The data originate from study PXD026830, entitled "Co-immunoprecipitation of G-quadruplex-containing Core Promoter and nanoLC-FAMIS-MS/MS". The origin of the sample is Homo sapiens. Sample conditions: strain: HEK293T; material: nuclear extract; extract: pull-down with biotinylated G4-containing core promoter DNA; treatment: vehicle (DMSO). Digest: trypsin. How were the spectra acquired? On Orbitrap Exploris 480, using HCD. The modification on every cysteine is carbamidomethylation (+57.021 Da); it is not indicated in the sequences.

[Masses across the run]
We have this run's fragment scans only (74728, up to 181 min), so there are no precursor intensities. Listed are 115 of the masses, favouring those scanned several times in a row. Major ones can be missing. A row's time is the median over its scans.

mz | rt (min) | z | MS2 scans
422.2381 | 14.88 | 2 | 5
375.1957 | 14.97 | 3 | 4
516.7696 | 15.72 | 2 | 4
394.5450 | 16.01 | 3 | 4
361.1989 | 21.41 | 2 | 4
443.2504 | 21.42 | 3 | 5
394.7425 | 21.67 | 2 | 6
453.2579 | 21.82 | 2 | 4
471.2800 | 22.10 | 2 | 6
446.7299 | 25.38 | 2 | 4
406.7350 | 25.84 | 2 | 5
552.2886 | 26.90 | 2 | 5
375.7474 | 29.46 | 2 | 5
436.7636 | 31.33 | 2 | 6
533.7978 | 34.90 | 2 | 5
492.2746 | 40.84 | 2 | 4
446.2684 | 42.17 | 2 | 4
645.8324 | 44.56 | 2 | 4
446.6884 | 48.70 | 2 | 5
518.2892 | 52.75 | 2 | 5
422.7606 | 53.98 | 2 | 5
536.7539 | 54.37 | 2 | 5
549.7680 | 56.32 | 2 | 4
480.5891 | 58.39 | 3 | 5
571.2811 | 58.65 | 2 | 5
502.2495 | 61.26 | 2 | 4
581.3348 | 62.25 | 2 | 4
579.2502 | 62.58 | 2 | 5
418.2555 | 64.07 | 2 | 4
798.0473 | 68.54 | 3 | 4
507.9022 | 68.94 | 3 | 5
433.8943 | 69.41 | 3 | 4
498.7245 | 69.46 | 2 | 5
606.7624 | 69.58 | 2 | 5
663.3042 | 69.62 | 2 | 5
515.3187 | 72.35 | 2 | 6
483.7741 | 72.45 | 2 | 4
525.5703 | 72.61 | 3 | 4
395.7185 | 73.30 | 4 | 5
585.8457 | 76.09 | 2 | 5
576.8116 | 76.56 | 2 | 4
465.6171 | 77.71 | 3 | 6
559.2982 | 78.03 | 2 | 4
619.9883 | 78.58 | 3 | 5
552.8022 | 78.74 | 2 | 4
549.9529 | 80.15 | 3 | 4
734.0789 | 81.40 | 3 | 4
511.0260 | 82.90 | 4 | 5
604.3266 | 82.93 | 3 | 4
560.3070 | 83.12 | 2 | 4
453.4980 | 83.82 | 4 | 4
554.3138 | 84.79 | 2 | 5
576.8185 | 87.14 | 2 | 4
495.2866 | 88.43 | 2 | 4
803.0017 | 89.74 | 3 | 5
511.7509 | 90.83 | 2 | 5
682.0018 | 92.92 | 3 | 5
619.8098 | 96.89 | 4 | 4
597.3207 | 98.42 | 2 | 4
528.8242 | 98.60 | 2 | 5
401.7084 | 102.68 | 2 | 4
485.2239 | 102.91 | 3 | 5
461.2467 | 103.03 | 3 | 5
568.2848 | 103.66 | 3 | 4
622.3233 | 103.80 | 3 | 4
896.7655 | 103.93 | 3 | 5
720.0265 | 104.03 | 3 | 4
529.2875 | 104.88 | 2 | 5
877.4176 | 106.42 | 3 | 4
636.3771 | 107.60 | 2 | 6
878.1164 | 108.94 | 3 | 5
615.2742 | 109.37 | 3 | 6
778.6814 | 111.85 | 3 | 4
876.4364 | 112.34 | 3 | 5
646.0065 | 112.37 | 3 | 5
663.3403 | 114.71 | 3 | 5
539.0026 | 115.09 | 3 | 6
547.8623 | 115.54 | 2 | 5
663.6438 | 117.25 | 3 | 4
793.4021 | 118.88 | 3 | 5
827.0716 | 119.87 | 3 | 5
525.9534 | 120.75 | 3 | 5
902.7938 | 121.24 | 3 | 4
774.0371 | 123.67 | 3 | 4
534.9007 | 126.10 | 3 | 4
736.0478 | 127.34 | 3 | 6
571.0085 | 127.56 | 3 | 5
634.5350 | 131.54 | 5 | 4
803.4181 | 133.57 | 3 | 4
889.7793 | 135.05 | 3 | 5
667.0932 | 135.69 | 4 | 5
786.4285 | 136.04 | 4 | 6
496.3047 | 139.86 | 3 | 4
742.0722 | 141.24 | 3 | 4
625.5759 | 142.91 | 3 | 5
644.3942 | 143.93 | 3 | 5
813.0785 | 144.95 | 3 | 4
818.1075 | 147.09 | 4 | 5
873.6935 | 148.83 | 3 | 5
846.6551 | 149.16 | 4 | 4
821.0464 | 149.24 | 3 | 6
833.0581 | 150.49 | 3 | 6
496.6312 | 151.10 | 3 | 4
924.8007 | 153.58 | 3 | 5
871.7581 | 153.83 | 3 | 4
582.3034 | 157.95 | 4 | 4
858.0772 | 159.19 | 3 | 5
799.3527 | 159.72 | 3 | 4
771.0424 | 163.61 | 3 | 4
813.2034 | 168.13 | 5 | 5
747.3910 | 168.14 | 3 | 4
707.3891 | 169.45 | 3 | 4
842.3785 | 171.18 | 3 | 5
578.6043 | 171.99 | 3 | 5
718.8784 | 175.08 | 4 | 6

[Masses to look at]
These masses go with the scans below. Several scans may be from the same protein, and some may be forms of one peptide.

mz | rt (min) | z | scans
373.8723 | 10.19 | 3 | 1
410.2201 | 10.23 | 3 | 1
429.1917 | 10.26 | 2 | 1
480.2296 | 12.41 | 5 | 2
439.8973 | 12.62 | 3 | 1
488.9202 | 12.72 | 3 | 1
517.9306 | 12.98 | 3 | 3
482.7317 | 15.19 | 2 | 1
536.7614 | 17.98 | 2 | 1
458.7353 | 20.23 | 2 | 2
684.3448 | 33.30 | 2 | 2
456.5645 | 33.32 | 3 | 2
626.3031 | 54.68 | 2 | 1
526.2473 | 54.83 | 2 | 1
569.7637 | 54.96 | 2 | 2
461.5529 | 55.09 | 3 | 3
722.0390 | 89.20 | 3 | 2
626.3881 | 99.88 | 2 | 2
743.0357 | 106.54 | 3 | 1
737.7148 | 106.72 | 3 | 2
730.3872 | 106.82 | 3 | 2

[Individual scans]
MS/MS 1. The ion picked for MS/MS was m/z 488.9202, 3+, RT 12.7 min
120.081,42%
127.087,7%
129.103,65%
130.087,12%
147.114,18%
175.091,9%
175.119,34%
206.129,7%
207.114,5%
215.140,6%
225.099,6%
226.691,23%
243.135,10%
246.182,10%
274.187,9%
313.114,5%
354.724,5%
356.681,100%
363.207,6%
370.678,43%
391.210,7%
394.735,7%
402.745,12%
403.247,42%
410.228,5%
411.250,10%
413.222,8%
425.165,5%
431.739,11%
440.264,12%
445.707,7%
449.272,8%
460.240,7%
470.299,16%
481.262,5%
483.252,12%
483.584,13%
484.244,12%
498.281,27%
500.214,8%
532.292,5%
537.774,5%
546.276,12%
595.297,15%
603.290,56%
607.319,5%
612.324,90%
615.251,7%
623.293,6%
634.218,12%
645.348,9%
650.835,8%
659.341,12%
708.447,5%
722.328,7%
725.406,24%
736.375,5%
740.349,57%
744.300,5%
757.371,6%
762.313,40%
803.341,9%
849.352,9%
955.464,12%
Suggested sequence: FSRPDHLNSHVR (99%)
Source protein: Myc-associated zinc finger protein (MAZ, P56270)
Fragment annotation: 175.119 y1, 274.187 y2, 411.250 y3, 206.129 y3++, 498.281 y4, 612.324 y5, 725.406 y6, 363.207 y6++, 431.739 y7++, 537.774 y9++, 659.341 y11++, 391.210 b3, 603.290 b5, 740.349 b6, 370.678 b6++, 484.244 b8++, 595.297 y5-NH3, 607.319 y10-NH3++, 650.835 y11-NH3++, 207.114 a2, 483.252 parent-NH3+++, 225.099 internal-SH, 120.081 imm(F), 483.584 parent-NH3+++ isotope

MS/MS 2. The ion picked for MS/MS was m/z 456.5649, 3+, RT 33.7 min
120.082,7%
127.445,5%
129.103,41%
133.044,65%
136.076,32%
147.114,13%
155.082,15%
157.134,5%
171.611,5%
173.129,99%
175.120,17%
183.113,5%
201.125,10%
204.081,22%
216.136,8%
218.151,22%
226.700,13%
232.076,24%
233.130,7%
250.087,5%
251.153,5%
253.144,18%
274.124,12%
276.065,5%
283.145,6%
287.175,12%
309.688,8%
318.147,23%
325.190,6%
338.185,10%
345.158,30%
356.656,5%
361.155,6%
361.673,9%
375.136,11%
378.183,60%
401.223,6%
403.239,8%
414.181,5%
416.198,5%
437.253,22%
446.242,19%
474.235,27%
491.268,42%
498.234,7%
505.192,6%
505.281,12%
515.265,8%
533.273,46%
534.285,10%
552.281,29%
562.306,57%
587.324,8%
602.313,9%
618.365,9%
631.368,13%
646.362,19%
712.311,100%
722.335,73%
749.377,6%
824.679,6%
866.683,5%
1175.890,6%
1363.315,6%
Suggested sequence: SKGPYICALCAK (99%)
Source protein: Myc-associated zinc finger protein (MAZ, P56270)
Fragment annotation: 147.114 y1, 218.151 y2, 378.183 y3, 491.268 y4, 562.306 y5, 722.335 y6, 361.673 y6++, 216.136 b2, 533.273 b5, 646.362 b6, 129.103 y1-H2O, 201.125 y2-NH3, 361.155 y3-NH3, 515.265 b5-H2O, 505.281 a5, 618.365 a6, 318.147 internal-GPY, 416.198 internal-ALCA, 446.242 internal-KGPY, 505.192 internal-CALC, 133.044 imm(C(cam)), 136.076 imm(Y)

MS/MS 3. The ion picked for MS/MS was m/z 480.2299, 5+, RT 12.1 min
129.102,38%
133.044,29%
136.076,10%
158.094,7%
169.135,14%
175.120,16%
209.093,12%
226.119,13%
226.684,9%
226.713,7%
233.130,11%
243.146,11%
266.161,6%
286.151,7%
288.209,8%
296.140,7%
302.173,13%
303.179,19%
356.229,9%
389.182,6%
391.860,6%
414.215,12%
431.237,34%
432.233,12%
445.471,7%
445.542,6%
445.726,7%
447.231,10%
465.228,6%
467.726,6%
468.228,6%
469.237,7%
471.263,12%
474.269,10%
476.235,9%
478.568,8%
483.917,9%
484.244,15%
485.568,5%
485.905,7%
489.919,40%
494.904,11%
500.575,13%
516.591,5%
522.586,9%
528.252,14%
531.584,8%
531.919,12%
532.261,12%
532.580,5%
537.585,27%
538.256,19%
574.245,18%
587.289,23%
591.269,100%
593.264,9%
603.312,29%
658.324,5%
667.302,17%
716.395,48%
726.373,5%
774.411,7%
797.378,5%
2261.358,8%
Suggested sequence: HKLSHSDEKPYQCPVCQQR (98%)
Source protein: Myc-associated zinc finger protein (MAZ, P56270)
Fragment annotation: 175.120 y1, 303.179 y2, 431.237 y3, 591.269 y4, 296.140 y4++, 531.584 y12+++, 266.161 b2, 302.173 b5++, 467.726 b8++, 484.244 b12+++, 537.585 b13+++, 158.094 y1-NH3, 286.151 y2-NH3, 414.215 y3-NH3, 574.245 y4-NH3, 389.182 internal-PYQ, 133.044 imm(C(cam)), 136.076 imm(Y), 468.228 b8++ isotope, 531.919 y12+++ isotope
Probable co-eluting peptide: NKLEGEIR, charge 2, m/z 479.77; its peaks: 243.146 b2, 356.229 b3, 474.269 y4, 603.312 y5, 716.395 y6

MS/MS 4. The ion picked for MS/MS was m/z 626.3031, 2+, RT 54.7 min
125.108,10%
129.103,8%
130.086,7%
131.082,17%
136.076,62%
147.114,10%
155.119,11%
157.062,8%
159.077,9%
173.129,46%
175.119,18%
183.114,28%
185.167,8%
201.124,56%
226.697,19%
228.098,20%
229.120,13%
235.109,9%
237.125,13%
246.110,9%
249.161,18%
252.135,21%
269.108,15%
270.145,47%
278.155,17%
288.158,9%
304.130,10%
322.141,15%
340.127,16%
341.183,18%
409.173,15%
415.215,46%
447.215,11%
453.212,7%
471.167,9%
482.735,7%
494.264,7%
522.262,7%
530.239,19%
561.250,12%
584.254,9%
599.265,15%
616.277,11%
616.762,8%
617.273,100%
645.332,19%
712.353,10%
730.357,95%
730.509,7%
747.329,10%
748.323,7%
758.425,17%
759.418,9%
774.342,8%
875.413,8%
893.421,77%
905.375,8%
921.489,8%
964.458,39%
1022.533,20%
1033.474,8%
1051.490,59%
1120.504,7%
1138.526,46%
Suggested sequence: LSSAYISDHMK (99%)
Source protein: Myc-associated zinc finger protein (MAZ, P56270)
Fragment annotation: 147.114 y1, 278.155 y2, 415.215 y3, 530.239 y4, 617.273 y5, 730.357 y6, 893.421 y7, 447.215 y7++, 964.458 y8, 482.735 y8++, 1051.490 y9, 1138.526 y10, 201.124 b2, 288.158 b3, 522.262 b5, 129.103 y1-H2O, 130.086 y1-NH3, 599.265 y5-H2O, 712.353 y6-H2O, 875.413 y7-H2O, 1033.474 y9-H2O, 1120.504 y10-H2O, 561.250 y10-NH3++, 183.114 b2-H2O, 270.145 b3-H2O, 341.183 b4-H2O, 173.129 a2, 494.264 a5, 131.082 internal-SA-CO, 159.077 internal-SA, 228.098 internal-SSA-H2O, 235.109 internal-AY, 246.110 internal-SSA, 269.108 internal-HM, 304.130 internal-SAY-H2O, 322.141 internal-SAY, 340.127 internal-SDH, 409.173 internal-SSAY, 453.212 internal-ISDH, 471.167 internal-SDHM, 136.076 imm(Y)

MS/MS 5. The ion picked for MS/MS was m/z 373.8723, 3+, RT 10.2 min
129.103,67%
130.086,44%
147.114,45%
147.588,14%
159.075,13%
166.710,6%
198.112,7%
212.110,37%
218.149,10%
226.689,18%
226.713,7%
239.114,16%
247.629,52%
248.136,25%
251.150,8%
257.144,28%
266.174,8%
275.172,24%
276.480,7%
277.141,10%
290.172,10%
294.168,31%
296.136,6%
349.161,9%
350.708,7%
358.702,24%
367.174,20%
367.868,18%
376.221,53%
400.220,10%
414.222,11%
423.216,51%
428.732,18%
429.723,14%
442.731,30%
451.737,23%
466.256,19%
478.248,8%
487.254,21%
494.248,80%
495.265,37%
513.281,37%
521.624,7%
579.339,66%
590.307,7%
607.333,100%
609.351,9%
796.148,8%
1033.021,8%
Suggested sequence: RHEAIHTGAK (99%)
Source protein: Myc-associated zinc finger protein (MAZ, P56270)
Fragment annotation: 147.114 y1, 218.149 y2, 275.172 y3, 376.221 y4, 513.281 y5, 257.144 y5++, 294.168 b2, 147.588 b2++, 423.216 b3, 212.110 b3++, 494.248 b4, 247.629 b4++, 607.333 b5, 451.737 b8++, 487.254 b9++, 129.103 y1-H2O, 130.086 y1-NH3, 495.265 y5-H2O, 248.136 y5-H2O++, 277.141 b2-NH3, 239.114 b4-NH3++, 590.307 b5-NH3, 414.222 b7-H2O++, 442.731 b8-H2O++, 478.248 b9-H2O++, 266.174 a2, 466.256 a4, 579.339 a5, 367.868 parent-H2O+++, 159.075 internal-TG, 251.150 internal-IH, 296.136 internal-HTG, 367.174 internal-HTGA

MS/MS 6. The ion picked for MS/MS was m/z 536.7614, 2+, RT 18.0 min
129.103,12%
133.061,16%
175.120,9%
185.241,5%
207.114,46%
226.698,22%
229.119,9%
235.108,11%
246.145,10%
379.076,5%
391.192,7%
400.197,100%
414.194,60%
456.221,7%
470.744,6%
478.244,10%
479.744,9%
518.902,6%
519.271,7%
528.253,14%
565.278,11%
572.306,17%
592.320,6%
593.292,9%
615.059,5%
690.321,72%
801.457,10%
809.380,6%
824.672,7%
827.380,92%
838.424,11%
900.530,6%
Suggested sequence: SFSRPDHLN (98%)
Source protein: Myc-associated zinc finger protein (MAZ, P56270)
Fragment annotation: 133.061 y1, 246.145 y2, 838.424 y7, 235.108 b2, 478.244 b4, 690.321 b6, 827.380 b7, 414.194 b7++, 470.744 b8++, 229.119 y2-NH3, 809.380 b7-H2O, 207.114 a2, 528.253 parent-NH3++, 456.221 internal-SRPD

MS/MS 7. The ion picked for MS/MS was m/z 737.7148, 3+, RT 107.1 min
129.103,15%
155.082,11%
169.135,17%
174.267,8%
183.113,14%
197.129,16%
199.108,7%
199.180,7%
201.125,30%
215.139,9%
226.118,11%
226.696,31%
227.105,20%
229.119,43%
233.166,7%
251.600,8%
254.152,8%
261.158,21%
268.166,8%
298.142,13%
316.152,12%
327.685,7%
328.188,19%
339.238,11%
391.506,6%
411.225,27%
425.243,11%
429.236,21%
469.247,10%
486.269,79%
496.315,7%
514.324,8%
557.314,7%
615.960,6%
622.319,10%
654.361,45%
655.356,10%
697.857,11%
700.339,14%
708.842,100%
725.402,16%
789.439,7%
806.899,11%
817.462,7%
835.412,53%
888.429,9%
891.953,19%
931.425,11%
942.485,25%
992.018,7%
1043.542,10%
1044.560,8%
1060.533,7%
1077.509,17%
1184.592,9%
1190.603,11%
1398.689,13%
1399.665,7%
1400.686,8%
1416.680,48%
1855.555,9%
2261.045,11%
Suggested sequence: LDVTLGPVPEIGGSEAPAPQNK plus a sodium ion in place of a proton (+21.982 Da), site not determined (90%)
Source protein: Probable rRNA-processing protein EBP2 (EBNA1BP2, Q99848)
Fragment annotation: 261.158 y2, 486.269 y4, 557.314 y5, 654.361 y6, 327.685 y6++, 725.402 y7, 1077.509 y11, 1190.603 y12, 1416.680 y14, 708.842 y14++, 806.899 y16++, 835.412 y17++, 891.953 y18++, 942.485 y19++, 992.018 y20++, 229.119 b2, 328.188 b3, 429.236 b4, 129.103 y1-H2O, 469.247 y4-NH3, 1398.689 y14-H2O, 1399.665 y14-NH3, 700.339 y14-NH3++, 411.225 b4-H2O, 201.125 a2, 155.082 internal-GP, 169.135 internal-PV-CO, 197.129 internal-PV, 199.108 internal-PE-CO, 215.139 internal-TL, 226.118 internal-PQ, 227.105 internal-PE, 254.152 internal-GPV, 268.166 internal-LGP, 298.142 internal-DVT-H2O, 316.152 internal-DVT

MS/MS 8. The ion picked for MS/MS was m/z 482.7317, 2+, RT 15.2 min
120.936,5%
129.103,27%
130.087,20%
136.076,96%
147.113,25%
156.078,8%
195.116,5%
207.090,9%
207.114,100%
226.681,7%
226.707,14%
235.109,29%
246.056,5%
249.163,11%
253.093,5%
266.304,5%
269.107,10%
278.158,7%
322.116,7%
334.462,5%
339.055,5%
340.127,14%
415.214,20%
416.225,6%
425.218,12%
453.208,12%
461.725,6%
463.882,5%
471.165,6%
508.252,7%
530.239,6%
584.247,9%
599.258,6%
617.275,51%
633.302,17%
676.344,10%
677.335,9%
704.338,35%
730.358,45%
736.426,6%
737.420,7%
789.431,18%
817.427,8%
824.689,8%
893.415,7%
Relative to scan 4, this peptide measures about 287.14 Da lighter. The peaks in common include scan 4's y1, y2, y3, y4, y5, y6 and y7.
Suggested sequence: AYISDHMK (99%)
Source protein: Myc-associated zinc finger protein (MAZ, P56270)
Fragment annotation: 147.113 y1, 278.158 y2, 415.214 y3, 530.239 y4, 617.275 y5, 730.358 y6, 893.415 y7, 235.109 b2, 129.103 y1-H2O, 130.087 y1-NH3, 599.258 y5-H2O, 207.114 a2, 253.093 internal-DH, 269.107 internal-HM, 322.116 internal-SDH-H2O, 340.127 internal-SDH, 453.208 internal-ISDH, 471.165 internal-SDHM, 136.076 imm(Y)

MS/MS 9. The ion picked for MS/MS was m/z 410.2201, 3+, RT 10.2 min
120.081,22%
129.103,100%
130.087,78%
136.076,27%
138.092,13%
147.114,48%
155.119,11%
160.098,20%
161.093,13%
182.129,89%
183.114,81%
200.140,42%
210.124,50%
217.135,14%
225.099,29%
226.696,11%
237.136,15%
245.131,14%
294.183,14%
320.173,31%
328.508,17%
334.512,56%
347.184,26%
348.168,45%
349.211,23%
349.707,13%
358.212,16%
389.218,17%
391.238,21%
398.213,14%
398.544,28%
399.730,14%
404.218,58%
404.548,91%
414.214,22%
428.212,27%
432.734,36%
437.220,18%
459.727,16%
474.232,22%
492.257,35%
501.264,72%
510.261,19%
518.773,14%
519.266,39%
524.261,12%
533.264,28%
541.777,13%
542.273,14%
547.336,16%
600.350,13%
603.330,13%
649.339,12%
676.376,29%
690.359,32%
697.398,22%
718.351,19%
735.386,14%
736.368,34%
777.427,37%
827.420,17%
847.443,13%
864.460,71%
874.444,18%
Suggested sequence: QVHSTERPFK (99%)
Source protein: Myc-associated zinc finger protein (MAZ, P56270)
Fragment annotation: 147.114 y1, 294.183 y2, 391.238 y3, 547.336 y4, 676.376 y5, 777.427 y6, 389.218 y6++, 864.460 y7, 432.734 y7++, 501.264 y8++, 334.512 y8+++, 541.777 b9++, 129.103 y1-H2O, 130.087 y1-NH3, 492.257 y8-H2O++, 210.124 b2-H2O, 347.184 b3-H2O, 348.168 b3-NH3, 459.727 b8-NH3++, 533.264 b9-NH3++, 200.140 a2, 404.218 parent-H2O+++, 404.548 parent-NH3+++, 217.135 internal-PF-CO, 225.099 internal-HS, 237.136 internal-VH, 245.131 internal-PF, 474.232 internal-STER, 120.081 imm(F), 542.273 b9++ isotope

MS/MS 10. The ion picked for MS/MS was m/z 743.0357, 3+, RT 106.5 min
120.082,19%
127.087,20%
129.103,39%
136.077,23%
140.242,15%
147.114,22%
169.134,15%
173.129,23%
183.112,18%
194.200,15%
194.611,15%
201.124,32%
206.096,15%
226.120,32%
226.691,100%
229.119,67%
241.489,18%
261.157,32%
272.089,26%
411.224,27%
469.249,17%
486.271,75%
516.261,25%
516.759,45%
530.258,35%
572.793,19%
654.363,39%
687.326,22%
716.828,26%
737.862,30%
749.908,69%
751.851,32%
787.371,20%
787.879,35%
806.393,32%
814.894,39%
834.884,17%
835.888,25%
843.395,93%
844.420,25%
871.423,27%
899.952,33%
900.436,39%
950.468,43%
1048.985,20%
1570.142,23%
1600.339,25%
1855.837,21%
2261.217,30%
Suggested sequence: LDVTLGPVPEIGGSEAPAPQNK with a calcium ion in place of two protons (+37.947 Da) (unlocalised) (40%)
Source protein: Probable rRNA-processing protein EBP2 (EBNA1BP2, Q99848), if the peptide is right
Fragment annotation: 147.114 y1, 261.157 y2, 486.271 y4, 654.363 y6, 716.828 y14++, 814.894 y16++, 843.395 y17++, 899.952 y18++, 950.468 y19++, 229.119 b2, 129.103 y1-H2O, 469.249 y4-NH3, 834.884 y17-NH3++, 411.224 b4-H2O, 201.124 a2

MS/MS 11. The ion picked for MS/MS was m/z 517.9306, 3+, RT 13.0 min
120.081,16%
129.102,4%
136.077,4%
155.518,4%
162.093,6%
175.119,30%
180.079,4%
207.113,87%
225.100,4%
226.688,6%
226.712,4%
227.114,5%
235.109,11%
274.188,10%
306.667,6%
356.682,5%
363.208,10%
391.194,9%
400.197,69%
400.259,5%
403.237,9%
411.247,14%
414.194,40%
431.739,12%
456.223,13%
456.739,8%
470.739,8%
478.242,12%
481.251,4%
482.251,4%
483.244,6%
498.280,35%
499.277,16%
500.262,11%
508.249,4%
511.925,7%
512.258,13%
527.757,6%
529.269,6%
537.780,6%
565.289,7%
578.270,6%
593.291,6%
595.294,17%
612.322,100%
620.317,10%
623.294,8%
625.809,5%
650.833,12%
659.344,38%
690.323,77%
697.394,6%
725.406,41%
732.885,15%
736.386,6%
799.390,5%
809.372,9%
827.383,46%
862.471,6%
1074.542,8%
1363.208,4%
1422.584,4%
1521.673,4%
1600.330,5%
Compared with scan 1, the neutral mass is about 87.03 Da heavier. Shared peaks include scan 1's y3, y4, y5, y6, y6++, y7++, y9++ and y11++. Moved by the same mass, divided by the ion's charge: that scan's b3 to 478.242 (b4 here), b5 to 690.323 (b6 here), b6 to 827.383 (b7 here), b6++ to 414.194 (b7++ here), b8++ to 527.757 (b9++ here).
Suggested sequence: SFSRPDHLNSHVR (99%)
Source protein: Myc-associated zinc finger protein (MAZ, P56270)
Fragment annotation: 175.119 y1, 274.188 y2, 411.247 y3, 498.280 y4, 612.322 y5, 306.667 y5++, 725.406 y6, 363.208 y6++, 862.471 y7, 431.739 y7++, 1074.542 y9, 537.780 y9++, 659.344 y11++, 732.885 y12++, 235.109 b2, 478.242 b4, 690.323 b6, 827.383 b7, 414.194 b7++, 470.739 b8++, 527.757 b9++, 481.251 y4-NH3, 595.294 y5-NH3, 529.269 y9-NH3++, 650.833 y11-NH3++, 809.372 b7-H2O, 207.113 a2, 799.390 a7, 511.925 parent-H2O+++, 512.258 parent-NH3+++, 225.100 internal-SH, 456.223 internal-SRPD, 120.081 imm(F)

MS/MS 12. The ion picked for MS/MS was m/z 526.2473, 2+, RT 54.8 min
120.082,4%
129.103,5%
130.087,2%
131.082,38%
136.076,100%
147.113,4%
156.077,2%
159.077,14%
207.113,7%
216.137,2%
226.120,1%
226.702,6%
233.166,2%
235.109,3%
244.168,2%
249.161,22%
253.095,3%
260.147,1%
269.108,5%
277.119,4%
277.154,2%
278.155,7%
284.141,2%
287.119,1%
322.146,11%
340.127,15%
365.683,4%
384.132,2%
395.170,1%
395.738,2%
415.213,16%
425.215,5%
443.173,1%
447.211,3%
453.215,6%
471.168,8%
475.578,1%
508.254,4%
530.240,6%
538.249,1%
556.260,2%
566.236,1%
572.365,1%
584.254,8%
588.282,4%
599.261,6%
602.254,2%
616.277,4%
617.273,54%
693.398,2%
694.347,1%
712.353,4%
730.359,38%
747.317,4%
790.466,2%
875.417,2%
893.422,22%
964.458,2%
Against scan 8, the neutral mass is about 87.03 Da heavier. Shared peaks include that scan's y1, y2, y3, y4, y5, y6 and y7.
Suggested sequence: SAYISDHMK (99%)
Source protein: Myc-associated zinc finger protein (MAZ, P56270)
Fragment annotation: 147.113 y1, 278.155 y2, 415.213 y3, 530.240 y4, 617.273 y5, 730.359 y6, 365.683 y6++, 893.422 y7, 447.211 y7++, 964.458 y8, 159.077 b2, 129.103 y1-H2O, 130.087 y1-NH3, 599.261 y5-H2O, 712.353 y6-H2O, 875.417 y7-H2O, 131.082 a2, 207.113 internal-AY-CO, 235.109 internal-AY, 249.161 internal-YI-CO, 253.095 internal-DH, 269.108 internal-HM, 277.154 internal-YI, 340.127 internal-SDH, 384.132 internal-DHM, 471.168 internal-SDHM, 136.076 imm(Y)

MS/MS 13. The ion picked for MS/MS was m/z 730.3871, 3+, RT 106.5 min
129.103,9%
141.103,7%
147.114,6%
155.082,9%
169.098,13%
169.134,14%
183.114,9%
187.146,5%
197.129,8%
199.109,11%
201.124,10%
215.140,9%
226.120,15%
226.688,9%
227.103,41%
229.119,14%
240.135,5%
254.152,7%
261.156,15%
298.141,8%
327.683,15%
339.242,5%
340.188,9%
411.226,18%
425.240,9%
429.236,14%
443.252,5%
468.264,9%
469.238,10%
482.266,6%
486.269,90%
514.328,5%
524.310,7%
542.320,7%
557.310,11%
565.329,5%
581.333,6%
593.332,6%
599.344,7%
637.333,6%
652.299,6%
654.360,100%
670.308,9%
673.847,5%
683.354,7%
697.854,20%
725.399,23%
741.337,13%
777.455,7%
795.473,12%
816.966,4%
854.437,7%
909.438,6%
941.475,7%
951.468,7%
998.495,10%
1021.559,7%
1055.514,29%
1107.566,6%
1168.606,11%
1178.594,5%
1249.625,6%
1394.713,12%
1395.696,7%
Against scan 7, the neutral mass is about 21.98 Da lighter. Shared peaks include that scan's b2, b4, y2, y4, y5, y6, y6++ and y7. Shifted by that mass, divided by the ion's charge: that scan's y11 to 1055.514, y12 to 1168.606, y14 to 1394.713, y14++ to 697.854.
Suggested sequence: LDVTLGPVPEIGGSEAPAPQNK (99%)
Source protein: Probable rRNA-processing protein EBP2 (EBNA1BP2, Q99848)
Fragment annotation: 147.114 y1, 261.156 y2, 486.269 y4, 557.310 y5, 654.360 y6, 327.683 y6++, 725.399 y7, 854.437 y8, 941.475 y9, 998.495 y10, 1055.514 y11, 1168.606 y12, 1394.713 y14, 697.854 y14++, 229.119 b2, 429.236 b4, 542.320 b5, 599.344 b6, 795.473 b8, 1021.559 b10, 129.103 y1-H2O, 469.238 y4-NH3, 637.333 y6-NH3, 411.226 b4-H2O, 524.310 b5-H2O, 581.333 b6-H2O, 777.455 b8-H2O, 201.124 a2, 514.328 a5, 141.103 internal-AP-CO, 155.082 internal-GP, 169.098 internal-AP, 169.134 internal-PV-CO, 187.146 internal-TL-CO, 197.129 internal-PV, 199.109 internal-PE-CO, 215.140 internal-TL, 226.120 internal-PQ, 227.103 internal-PE, 240.135 internal-APA, 254.152 internal-GPV, 298.141 internal-EAP, 340.188 internal-PEI, 593.332 internal-PVPEIG

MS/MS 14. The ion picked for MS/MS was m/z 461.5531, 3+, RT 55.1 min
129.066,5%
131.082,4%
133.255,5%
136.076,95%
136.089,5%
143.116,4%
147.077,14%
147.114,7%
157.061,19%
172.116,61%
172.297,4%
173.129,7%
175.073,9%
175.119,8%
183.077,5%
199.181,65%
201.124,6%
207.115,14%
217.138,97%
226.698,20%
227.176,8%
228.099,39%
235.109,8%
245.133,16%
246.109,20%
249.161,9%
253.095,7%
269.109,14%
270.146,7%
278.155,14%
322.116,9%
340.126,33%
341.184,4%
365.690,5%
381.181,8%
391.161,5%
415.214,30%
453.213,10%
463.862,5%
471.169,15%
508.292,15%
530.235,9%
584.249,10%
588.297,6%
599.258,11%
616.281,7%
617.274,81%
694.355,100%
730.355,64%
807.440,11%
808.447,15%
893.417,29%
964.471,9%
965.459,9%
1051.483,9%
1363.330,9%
Relative to scan 4, this peptide measures about 131.05 Da heavier. The peaks in common include that scan's y2, y3, y4, y5, y6, y7, y8 and y9.
Suggested sequence: MLSSAYISDHMK (99%)
Source protein: Myc-associated zinc finger protein (MAZ, P56270)
Fragment annotation: 147.114 y1, 278.155 y2, 415.214 y3, 530.235 y4, 617.274 y5, 730.355 y6, 893.417 y7, 964.471 y8, 1051.483 y9, 245.133 b2, 599.258 y5-H2O, 217.138 a2, 147.077 internal-SS-CO, 157.061 internal-SS-H2O, 173.129 internal-LS-CO, 175.073 internal-SS, 201.124 internal-LS, 207.115 internal-AY-CO, 228.099 internal-SSA-H2O, 235.109 internal-AY, 246.109 internal-SSA, 253.095 internal-DH, 269.109 internal-HM, 322.116 internal-SDH-H2O, 340.126 internal-SDH, 453.213 internal-ISDH, 471.169 internal-SDHM, 136.076 imm(Y)

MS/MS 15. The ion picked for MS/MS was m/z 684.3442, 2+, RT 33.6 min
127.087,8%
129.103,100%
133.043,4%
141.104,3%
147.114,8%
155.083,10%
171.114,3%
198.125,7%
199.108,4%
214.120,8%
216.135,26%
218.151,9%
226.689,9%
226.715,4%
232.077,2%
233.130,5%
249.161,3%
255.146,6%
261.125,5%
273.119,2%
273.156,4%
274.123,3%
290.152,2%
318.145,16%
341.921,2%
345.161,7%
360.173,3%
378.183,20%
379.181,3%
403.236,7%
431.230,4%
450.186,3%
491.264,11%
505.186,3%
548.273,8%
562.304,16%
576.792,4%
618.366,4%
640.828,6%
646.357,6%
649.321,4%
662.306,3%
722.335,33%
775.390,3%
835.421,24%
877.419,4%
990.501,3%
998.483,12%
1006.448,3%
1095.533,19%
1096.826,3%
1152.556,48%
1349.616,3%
Same neutral mass as scan 2, at another charge and at about the same time. Shared peaks include that scan's b2, b6, y1, y2, y3, y4, y5 and y6.
Suggested sequence: SKGPYICALCAK (99%)
Source protein: Myc-associated zinc finger protein (MAZ, P56270)
Fragment annotation: 147.114 y1, 218.151 y2, 378.183 y3, 491.264 y4, 562.304 y5, 722.335 y6, 835.421 y7, 998.483 y8, 1095.533 y9, 548.273 y9++, 1152.556 y10, 576.792 y10++, 640.828 y11++, 216.135 b2, 273.156 b3, 646.357 b6, 877.419 b8, 990.501 b9, 129.103 y1-H2O, 360.173 y3-H2O, 198.125 b2-H2O, 199.108 b2-NH3, 255.146 b3-H2O, 618.366 a6, 127.087 internal-GP-CO, 155.083 internal-GP, 232.077 internal-CA, 233.130 internal-PY-CO, 261.125 internal-PY, 274.123 internal-IC, 318.145 internal-GPY, 345.161 internal-ICA, 431.230 internal-GPYI, 133.043 imm(C(cam))

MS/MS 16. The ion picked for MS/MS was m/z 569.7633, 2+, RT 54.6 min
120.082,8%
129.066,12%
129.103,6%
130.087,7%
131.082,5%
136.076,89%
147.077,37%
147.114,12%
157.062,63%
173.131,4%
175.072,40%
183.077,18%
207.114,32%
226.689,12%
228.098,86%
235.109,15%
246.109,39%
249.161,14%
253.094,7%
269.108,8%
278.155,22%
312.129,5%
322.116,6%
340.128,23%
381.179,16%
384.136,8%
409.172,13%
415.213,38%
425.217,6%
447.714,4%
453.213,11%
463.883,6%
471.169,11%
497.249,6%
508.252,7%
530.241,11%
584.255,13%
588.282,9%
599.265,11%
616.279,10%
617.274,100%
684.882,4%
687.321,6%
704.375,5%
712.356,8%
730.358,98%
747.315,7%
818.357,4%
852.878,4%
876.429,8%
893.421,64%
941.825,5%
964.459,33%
Against scan 12, the neutral mass is about 87.03 Da heavier. Recurring here: that scan's y1, y2, y3, y4, y5, y6, y7 and y8. Shifted by that mass: scan 12's b2 to 246.109 (b3 here).
Suggested sequence: SSAYISDHMK (99%)
Source protein: Myc-associated zinc finger protein (MAZ, P56270)
Fragment annotation: 147.114 y1, 278.155 y2, 415.213 y3, 530.241 y4, 617.274 y5, 730.358 y6, 893.421 y7, 964.459 y8, 175.072 b2, 246.109 b3, 409.172 b4, 129.103 y1-H2O, 130.087 y1-NH3, 599.265 y5-H2O, 157.062 b2-H2O, 228.098 b3-H2O, 147.077 a2, 381.179 a4, 207.114 internal-AY-CO, 235.109 internal-AY, 253.094 internal-DH, 269.108 internal-HM, 322.116 internal-SDH-H2O, 340.128 internal-SDH, 384.136 internal-DHM, 453.213 internal-ISDH, 471.169 internal-SDHM, 136.076 imm(Y)

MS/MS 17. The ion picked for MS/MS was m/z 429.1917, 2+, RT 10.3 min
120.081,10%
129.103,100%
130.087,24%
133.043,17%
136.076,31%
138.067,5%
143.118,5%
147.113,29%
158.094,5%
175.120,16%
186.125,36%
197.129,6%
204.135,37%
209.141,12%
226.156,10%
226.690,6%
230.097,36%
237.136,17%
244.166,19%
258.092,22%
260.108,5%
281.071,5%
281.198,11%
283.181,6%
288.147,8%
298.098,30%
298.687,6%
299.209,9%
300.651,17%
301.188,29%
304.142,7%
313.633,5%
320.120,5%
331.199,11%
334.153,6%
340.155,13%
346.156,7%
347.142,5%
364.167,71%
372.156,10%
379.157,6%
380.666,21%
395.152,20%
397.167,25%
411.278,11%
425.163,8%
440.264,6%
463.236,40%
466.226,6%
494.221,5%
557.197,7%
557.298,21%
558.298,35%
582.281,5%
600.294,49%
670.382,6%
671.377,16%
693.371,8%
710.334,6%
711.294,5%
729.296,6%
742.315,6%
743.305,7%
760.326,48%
Suggested sequence: PCHVCGK (99%)
Source protein: Myc-associated zinc finger protein (MAZ, P56270)
Fragment annotation: 147.113 y1, 204.135 y2, 364.167 y3, 463.236 y4, 600.294 y5, 300.651 y5++, 760.326 y6, 380.666 y6++, 258.092 b2, 395.152 b3, 494.221 b4, 129.103 y1-H2O, 130.087 y1-NH3, 186.125 y2-H2O, 346.156 y3-H2O, 347.142 y3-NH3, 743.305 y6-NH3, 372.156 y6-NH3++, 230.097 a2, 466.226 a4, 209.141 internal-HV-CO, 237.136 internal-HV, 260.108 internal-VC, 298.098 internal-CH, 397.167 internal-CHV, 557.197 internal-CHVC, 133.043 imm(C(cam))

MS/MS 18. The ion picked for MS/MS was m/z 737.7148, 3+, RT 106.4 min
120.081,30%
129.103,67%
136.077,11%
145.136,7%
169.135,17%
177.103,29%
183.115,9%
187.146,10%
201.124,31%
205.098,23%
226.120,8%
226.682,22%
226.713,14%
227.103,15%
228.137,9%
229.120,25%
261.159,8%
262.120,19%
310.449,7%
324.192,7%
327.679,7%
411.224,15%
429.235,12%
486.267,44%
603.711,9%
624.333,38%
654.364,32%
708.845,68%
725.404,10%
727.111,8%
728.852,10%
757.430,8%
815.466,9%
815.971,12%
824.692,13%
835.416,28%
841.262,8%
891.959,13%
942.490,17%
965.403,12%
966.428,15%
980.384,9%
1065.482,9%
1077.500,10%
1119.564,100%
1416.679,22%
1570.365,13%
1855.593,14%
Suggested sequence: LDVTLGPVPEIGGSEAPAPQNK + a sodium ion in place of a proton (+21.982 Da) (site open) (40%)
Source protein: Probable rRNA-processing protein EBP2 (EBNA1BP2, Q99848), if the peptide is right
Fragment annotation: 261.159 y2, 486.267 y4, 654.364 y6, 327.679 y6++, 725.404 y7, 1077.500 y11, 1416.679 y14, 708.845 y14++, 835.416 y17++, 891.959 y18++, 942.490 y19++, 229.120 b2, 429.235 b4, 129.103 y1-H2O, 411.224 b4-H2O, 201.124 a2, 228.137 internal-IGG

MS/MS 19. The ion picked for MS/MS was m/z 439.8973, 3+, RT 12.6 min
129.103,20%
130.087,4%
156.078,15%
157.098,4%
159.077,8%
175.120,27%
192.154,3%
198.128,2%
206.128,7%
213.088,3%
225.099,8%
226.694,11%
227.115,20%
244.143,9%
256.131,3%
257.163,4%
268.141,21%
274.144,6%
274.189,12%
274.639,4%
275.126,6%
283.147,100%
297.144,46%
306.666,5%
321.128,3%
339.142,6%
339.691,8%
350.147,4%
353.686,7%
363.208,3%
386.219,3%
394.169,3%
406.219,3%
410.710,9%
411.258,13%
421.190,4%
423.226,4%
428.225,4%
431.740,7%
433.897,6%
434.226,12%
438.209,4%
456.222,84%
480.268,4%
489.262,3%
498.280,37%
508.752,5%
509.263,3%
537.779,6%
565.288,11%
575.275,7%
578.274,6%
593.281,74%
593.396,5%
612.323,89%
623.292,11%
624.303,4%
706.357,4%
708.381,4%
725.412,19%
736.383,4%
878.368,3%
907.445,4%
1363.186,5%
Against scan 1, the neutral mass is about 147.07 Da lighter. Shared peaks include scan 1's y2, y3++, y4, y5, y6, y6++, y7++ and y9++. Moved by the same mass, divided by the ion's charge: scan 1's b3 to 244.143 (b2 here), b5 to 456.222 (b4 here), b6 to 593.281 (b5 here), b6++ to 297.144 (b5++ here), b8++ to 410.710 (b7++ here).
Suggested sequence: SRPDHLNSHVR (99%)
Source protein: Myc-associated zinc finger protein (MAZ, P56270)
Fragment annotation: 175.120 y1, 274.189 y2, 206.128 y3++, 498.280 y4, 612.323 y5, 306.666 y5++, 725.412 y6, 363.208 y6++, 431.740 y7++, 537.779 y9++, 244.143 b2, 456.222 b4, 593.281 b5, 297.144 b5++, 353.686 b6++, 410.710 b7++, 907.445 b8, 257.163 y2-NH3, 480.268 y4-H2O, 708.381 y6-NH3, 423.226 y7-NH3++, 227.115 b2-NH3, 438.209 b4-H2O, 575.275 b5-H2O, 428.225 a4, 565.288 a5, 433.897 parent-H2O+++, 434.226 parent-NH3+++, 213.088 internal-PD, 225.099 internal-SH, 339.142 internal-NSH, 350.147 internal-PDH

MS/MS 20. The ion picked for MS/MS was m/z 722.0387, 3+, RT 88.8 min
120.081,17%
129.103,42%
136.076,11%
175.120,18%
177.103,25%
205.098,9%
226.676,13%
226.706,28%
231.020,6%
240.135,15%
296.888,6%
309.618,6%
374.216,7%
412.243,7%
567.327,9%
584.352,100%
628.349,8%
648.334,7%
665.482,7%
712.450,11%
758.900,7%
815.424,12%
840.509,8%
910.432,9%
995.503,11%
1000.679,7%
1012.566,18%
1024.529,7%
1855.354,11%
Suggested sequence: GFSDKLDFLEGDQKPLAQR (99%)
Source protein: Probable rRNA-processing protein EBP2 (EBNA1BP2, Q99848)
Fragment annotation: 175.120 y1, 374.216 y3, 584.352 y5, 712.450 y6, 840.509 y7, 1012.566 y9, 758.900 y13++, 205.098 b2, 648.334 b6, 910.432 b8, 995.503 b18++, 567.327 y5-NH3, 412.243 y7-NH3++, 177.103 a2, 120.081 imm(F)

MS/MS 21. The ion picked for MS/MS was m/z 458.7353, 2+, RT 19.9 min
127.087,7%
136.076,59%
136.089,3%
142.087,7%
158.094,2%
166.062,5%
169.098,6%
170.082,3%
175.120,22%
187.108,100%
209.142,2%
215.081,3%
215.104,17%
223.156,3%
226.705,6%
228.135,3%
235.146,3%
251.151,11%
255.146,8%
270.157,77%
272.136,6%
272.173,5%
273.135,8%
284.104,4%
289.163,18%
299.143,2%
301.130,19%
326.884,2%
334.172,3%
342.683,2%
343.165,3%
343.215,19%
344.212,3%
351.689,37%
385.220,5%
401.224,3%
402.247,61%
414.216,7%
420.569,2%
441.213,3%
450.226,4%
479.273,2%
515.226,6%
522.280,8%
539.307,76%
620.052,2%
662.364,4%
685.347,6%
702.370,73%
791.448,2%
Suggested sequence: DVYHLNR (99%)
Source protein: Myc-associated zinc finger protein (MAZ, P56270) (or a close relative)
Fragment annotation: 175.120 y1, 289.163 y2, 402.247 y3, 539.307 y4, 270.157 y4++, 702.370 y5, 351.689 y5++, 401.224 y6++, 215.104 b2, 515.226 b4, 158.094 y1-NH3, 272.136 y2-NH3, 385.220 y3-NH3, 522.280 y4-NH3, 685.347 y5-NH3, 187.108 a2, 450.226 parent-NH3++, 223.156 internal-HL-CO, 228.135 internal-LN, 251.151 internal-HL, 273.135 internal-YH-CO, 301.130 internal-YH, 414.216 internal-YHL, 136.076 imm(Y)

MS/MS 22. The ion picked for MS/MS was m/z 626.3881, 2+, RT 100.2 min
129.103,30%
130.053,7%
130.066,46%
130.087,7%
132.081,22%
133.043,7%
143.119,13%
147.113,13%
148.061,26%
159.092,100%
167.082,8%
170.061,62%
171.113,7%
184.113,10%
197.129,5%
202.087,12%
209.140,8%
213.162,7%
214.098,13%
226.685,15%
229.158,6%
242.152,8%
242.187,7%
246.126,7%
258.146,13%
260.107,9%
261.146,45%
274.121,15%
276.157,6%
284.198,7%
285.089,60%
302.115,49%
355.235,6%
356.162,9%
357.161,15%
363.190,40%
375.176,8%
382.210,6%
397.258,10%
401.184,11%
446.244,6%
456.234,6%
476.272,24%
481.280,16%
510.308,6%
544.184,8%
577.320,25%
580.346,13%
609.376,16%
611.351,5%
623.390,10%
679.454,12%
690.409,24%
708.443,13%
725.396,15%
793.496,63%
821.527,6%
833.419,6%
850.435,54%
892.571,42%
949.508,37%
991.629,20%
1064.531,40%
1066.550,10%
Suggested sequence: GLLKPGLNVVLE (99%)
Source protein: Probable rRNA-processing protein EBP2 (EBNA1BP2, Q99848)
Fragment annotation: 148.061 y1, 261.146 y2, 171.113 b2, 284.198 b3, 679.454 b7, 793.496 b8, 892.571 b9, 991.629 b10, 143.119 a2, 382.210 internal-PGLN, 481.280 internal-PGLNV, 580.346 internal-PGLNVV

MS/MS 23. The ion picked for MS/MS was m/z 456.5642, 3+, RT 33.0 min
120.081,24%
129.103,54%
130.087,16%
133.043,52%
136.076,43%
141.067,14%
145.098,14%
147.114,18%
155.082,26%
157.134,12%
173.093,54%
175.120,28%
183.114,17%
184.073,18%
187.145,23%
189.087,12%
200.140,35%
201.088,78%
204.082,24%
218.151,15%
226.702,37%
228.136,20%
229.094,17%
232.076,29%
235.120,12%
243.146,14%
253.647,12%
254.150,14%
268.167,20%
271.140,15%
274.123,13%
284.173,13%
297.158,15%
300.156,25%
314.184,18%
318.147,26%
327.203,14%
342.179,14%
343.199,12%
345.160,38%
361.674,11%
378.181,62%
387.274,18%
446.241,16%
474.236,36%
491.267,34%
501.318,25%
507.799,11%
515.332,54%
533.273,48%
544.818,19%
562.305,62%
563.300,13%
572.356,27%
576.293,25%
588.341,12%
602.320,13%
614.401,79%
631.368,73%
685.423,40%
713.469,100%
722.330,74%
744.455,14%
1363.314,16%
Same precursor as scan 2. Shared peaks include that scan's b5, y1, y2, y3, y4, y5, y6 and y6++.
Suggested sequence: SKGPYICALCAK (99%)
Source protein: Myc-associated zinc finger protein (MAZ, P56270)
Fragment annotation: 147.114 y1, 218.151 y2, 378.181 y3, 491.267 y4, 562.305 y5, 722.330 y6, 361.674 y6++, 533.273 b5, 129.103 y1-H2O, 130.087 y1-NH3, 200.140 y2-H2O, 474.236 y4-NH3, 318.147 internal-GPY, 345.160 internal-ICA, 446.241 internal-KGPY, 133.043 imm(C(cam)), 136.076 imm(Y)

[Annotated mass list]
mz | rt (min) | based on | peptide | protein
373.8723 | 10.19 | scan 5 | RHEAIHTGAK | MAZ
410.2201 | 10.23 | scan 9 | QVHSTERPFK | MAZ
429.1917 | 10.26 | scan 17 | PCHVCGK | MAZ
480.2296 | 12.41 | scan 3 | HKLSHSDEKPYQCPVCQQR | MAZ
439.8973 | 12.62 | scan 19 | SRPDHLNSHVR | MAZ
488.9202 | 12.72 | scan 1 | FSRPDHLNSHVR | MAZ
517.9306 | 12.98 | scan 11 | SFSRPDHLNSHVR | MAZ
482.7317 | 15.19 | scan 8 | AYISDHMK | MAZ
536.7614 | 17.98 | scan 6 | SFSRPDHLN | MAZ
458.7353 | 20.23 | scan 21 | DVYHLNR | MAZ (or a close relative)
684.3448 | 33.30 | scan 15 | SKGPYICALCAK | MAZ
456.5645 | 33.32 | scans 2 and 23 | SKGPYICALCAK | MAZ
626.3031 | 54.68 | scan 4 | LSSAYISDHMK | MAZ
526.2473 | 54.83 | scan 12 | SAYISDHMK | MAZ
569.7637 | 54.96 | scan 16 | SSAYISDHMK | MAZ
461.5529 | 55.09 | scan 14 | MLSSAYISDHMK | MAZ
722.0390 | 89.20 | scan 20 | GFSDKLDFLEGDQKPLAQR | EBNA1BP2
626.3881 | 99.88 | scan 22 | GLLKPGLNVVLE | EBNA1BP2
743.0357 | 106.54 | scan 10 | LDVTLGPVPEIGGSEAPAPQNK plus a calcium ion in place of two protons (+37.947 Da), site not determined (only a guess) | EBNA1BP2, if the peptide is right
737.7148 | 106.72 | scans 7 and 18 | LDVTLGPVPEIGGSEAPAPQNK with a sodium ion in place of a proton (+21.982 Da); the site is not settled | EBNA1BP2
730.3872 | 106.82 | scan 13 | LDVTLGPVPEIGGSEAPAPQNK | EBNA1BP2

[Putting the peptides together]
- Scans 1, 2, 3, 4, 5, 6, 8, 9, 11, 12, 14, 15, 16, 17, 19, 21 and 23: 15 peptides of Myc-associated zinc finger protein (MAZ, P56270). These scans cover residues 186-197, 207-216, 290-315, 345-367 and 393-411 of its 477 residues. 1 of the peptides could also come from a close relative.
- Scans 7, 13, 20 and 22: 3 peptides of Probable rRNA-processing protein EBP2 (EBNA1BP2, Q99848). These scans cover residues 30-41, 70-91 and 205-223 of its 306 residues. Scans 10 and 18 may belong here too.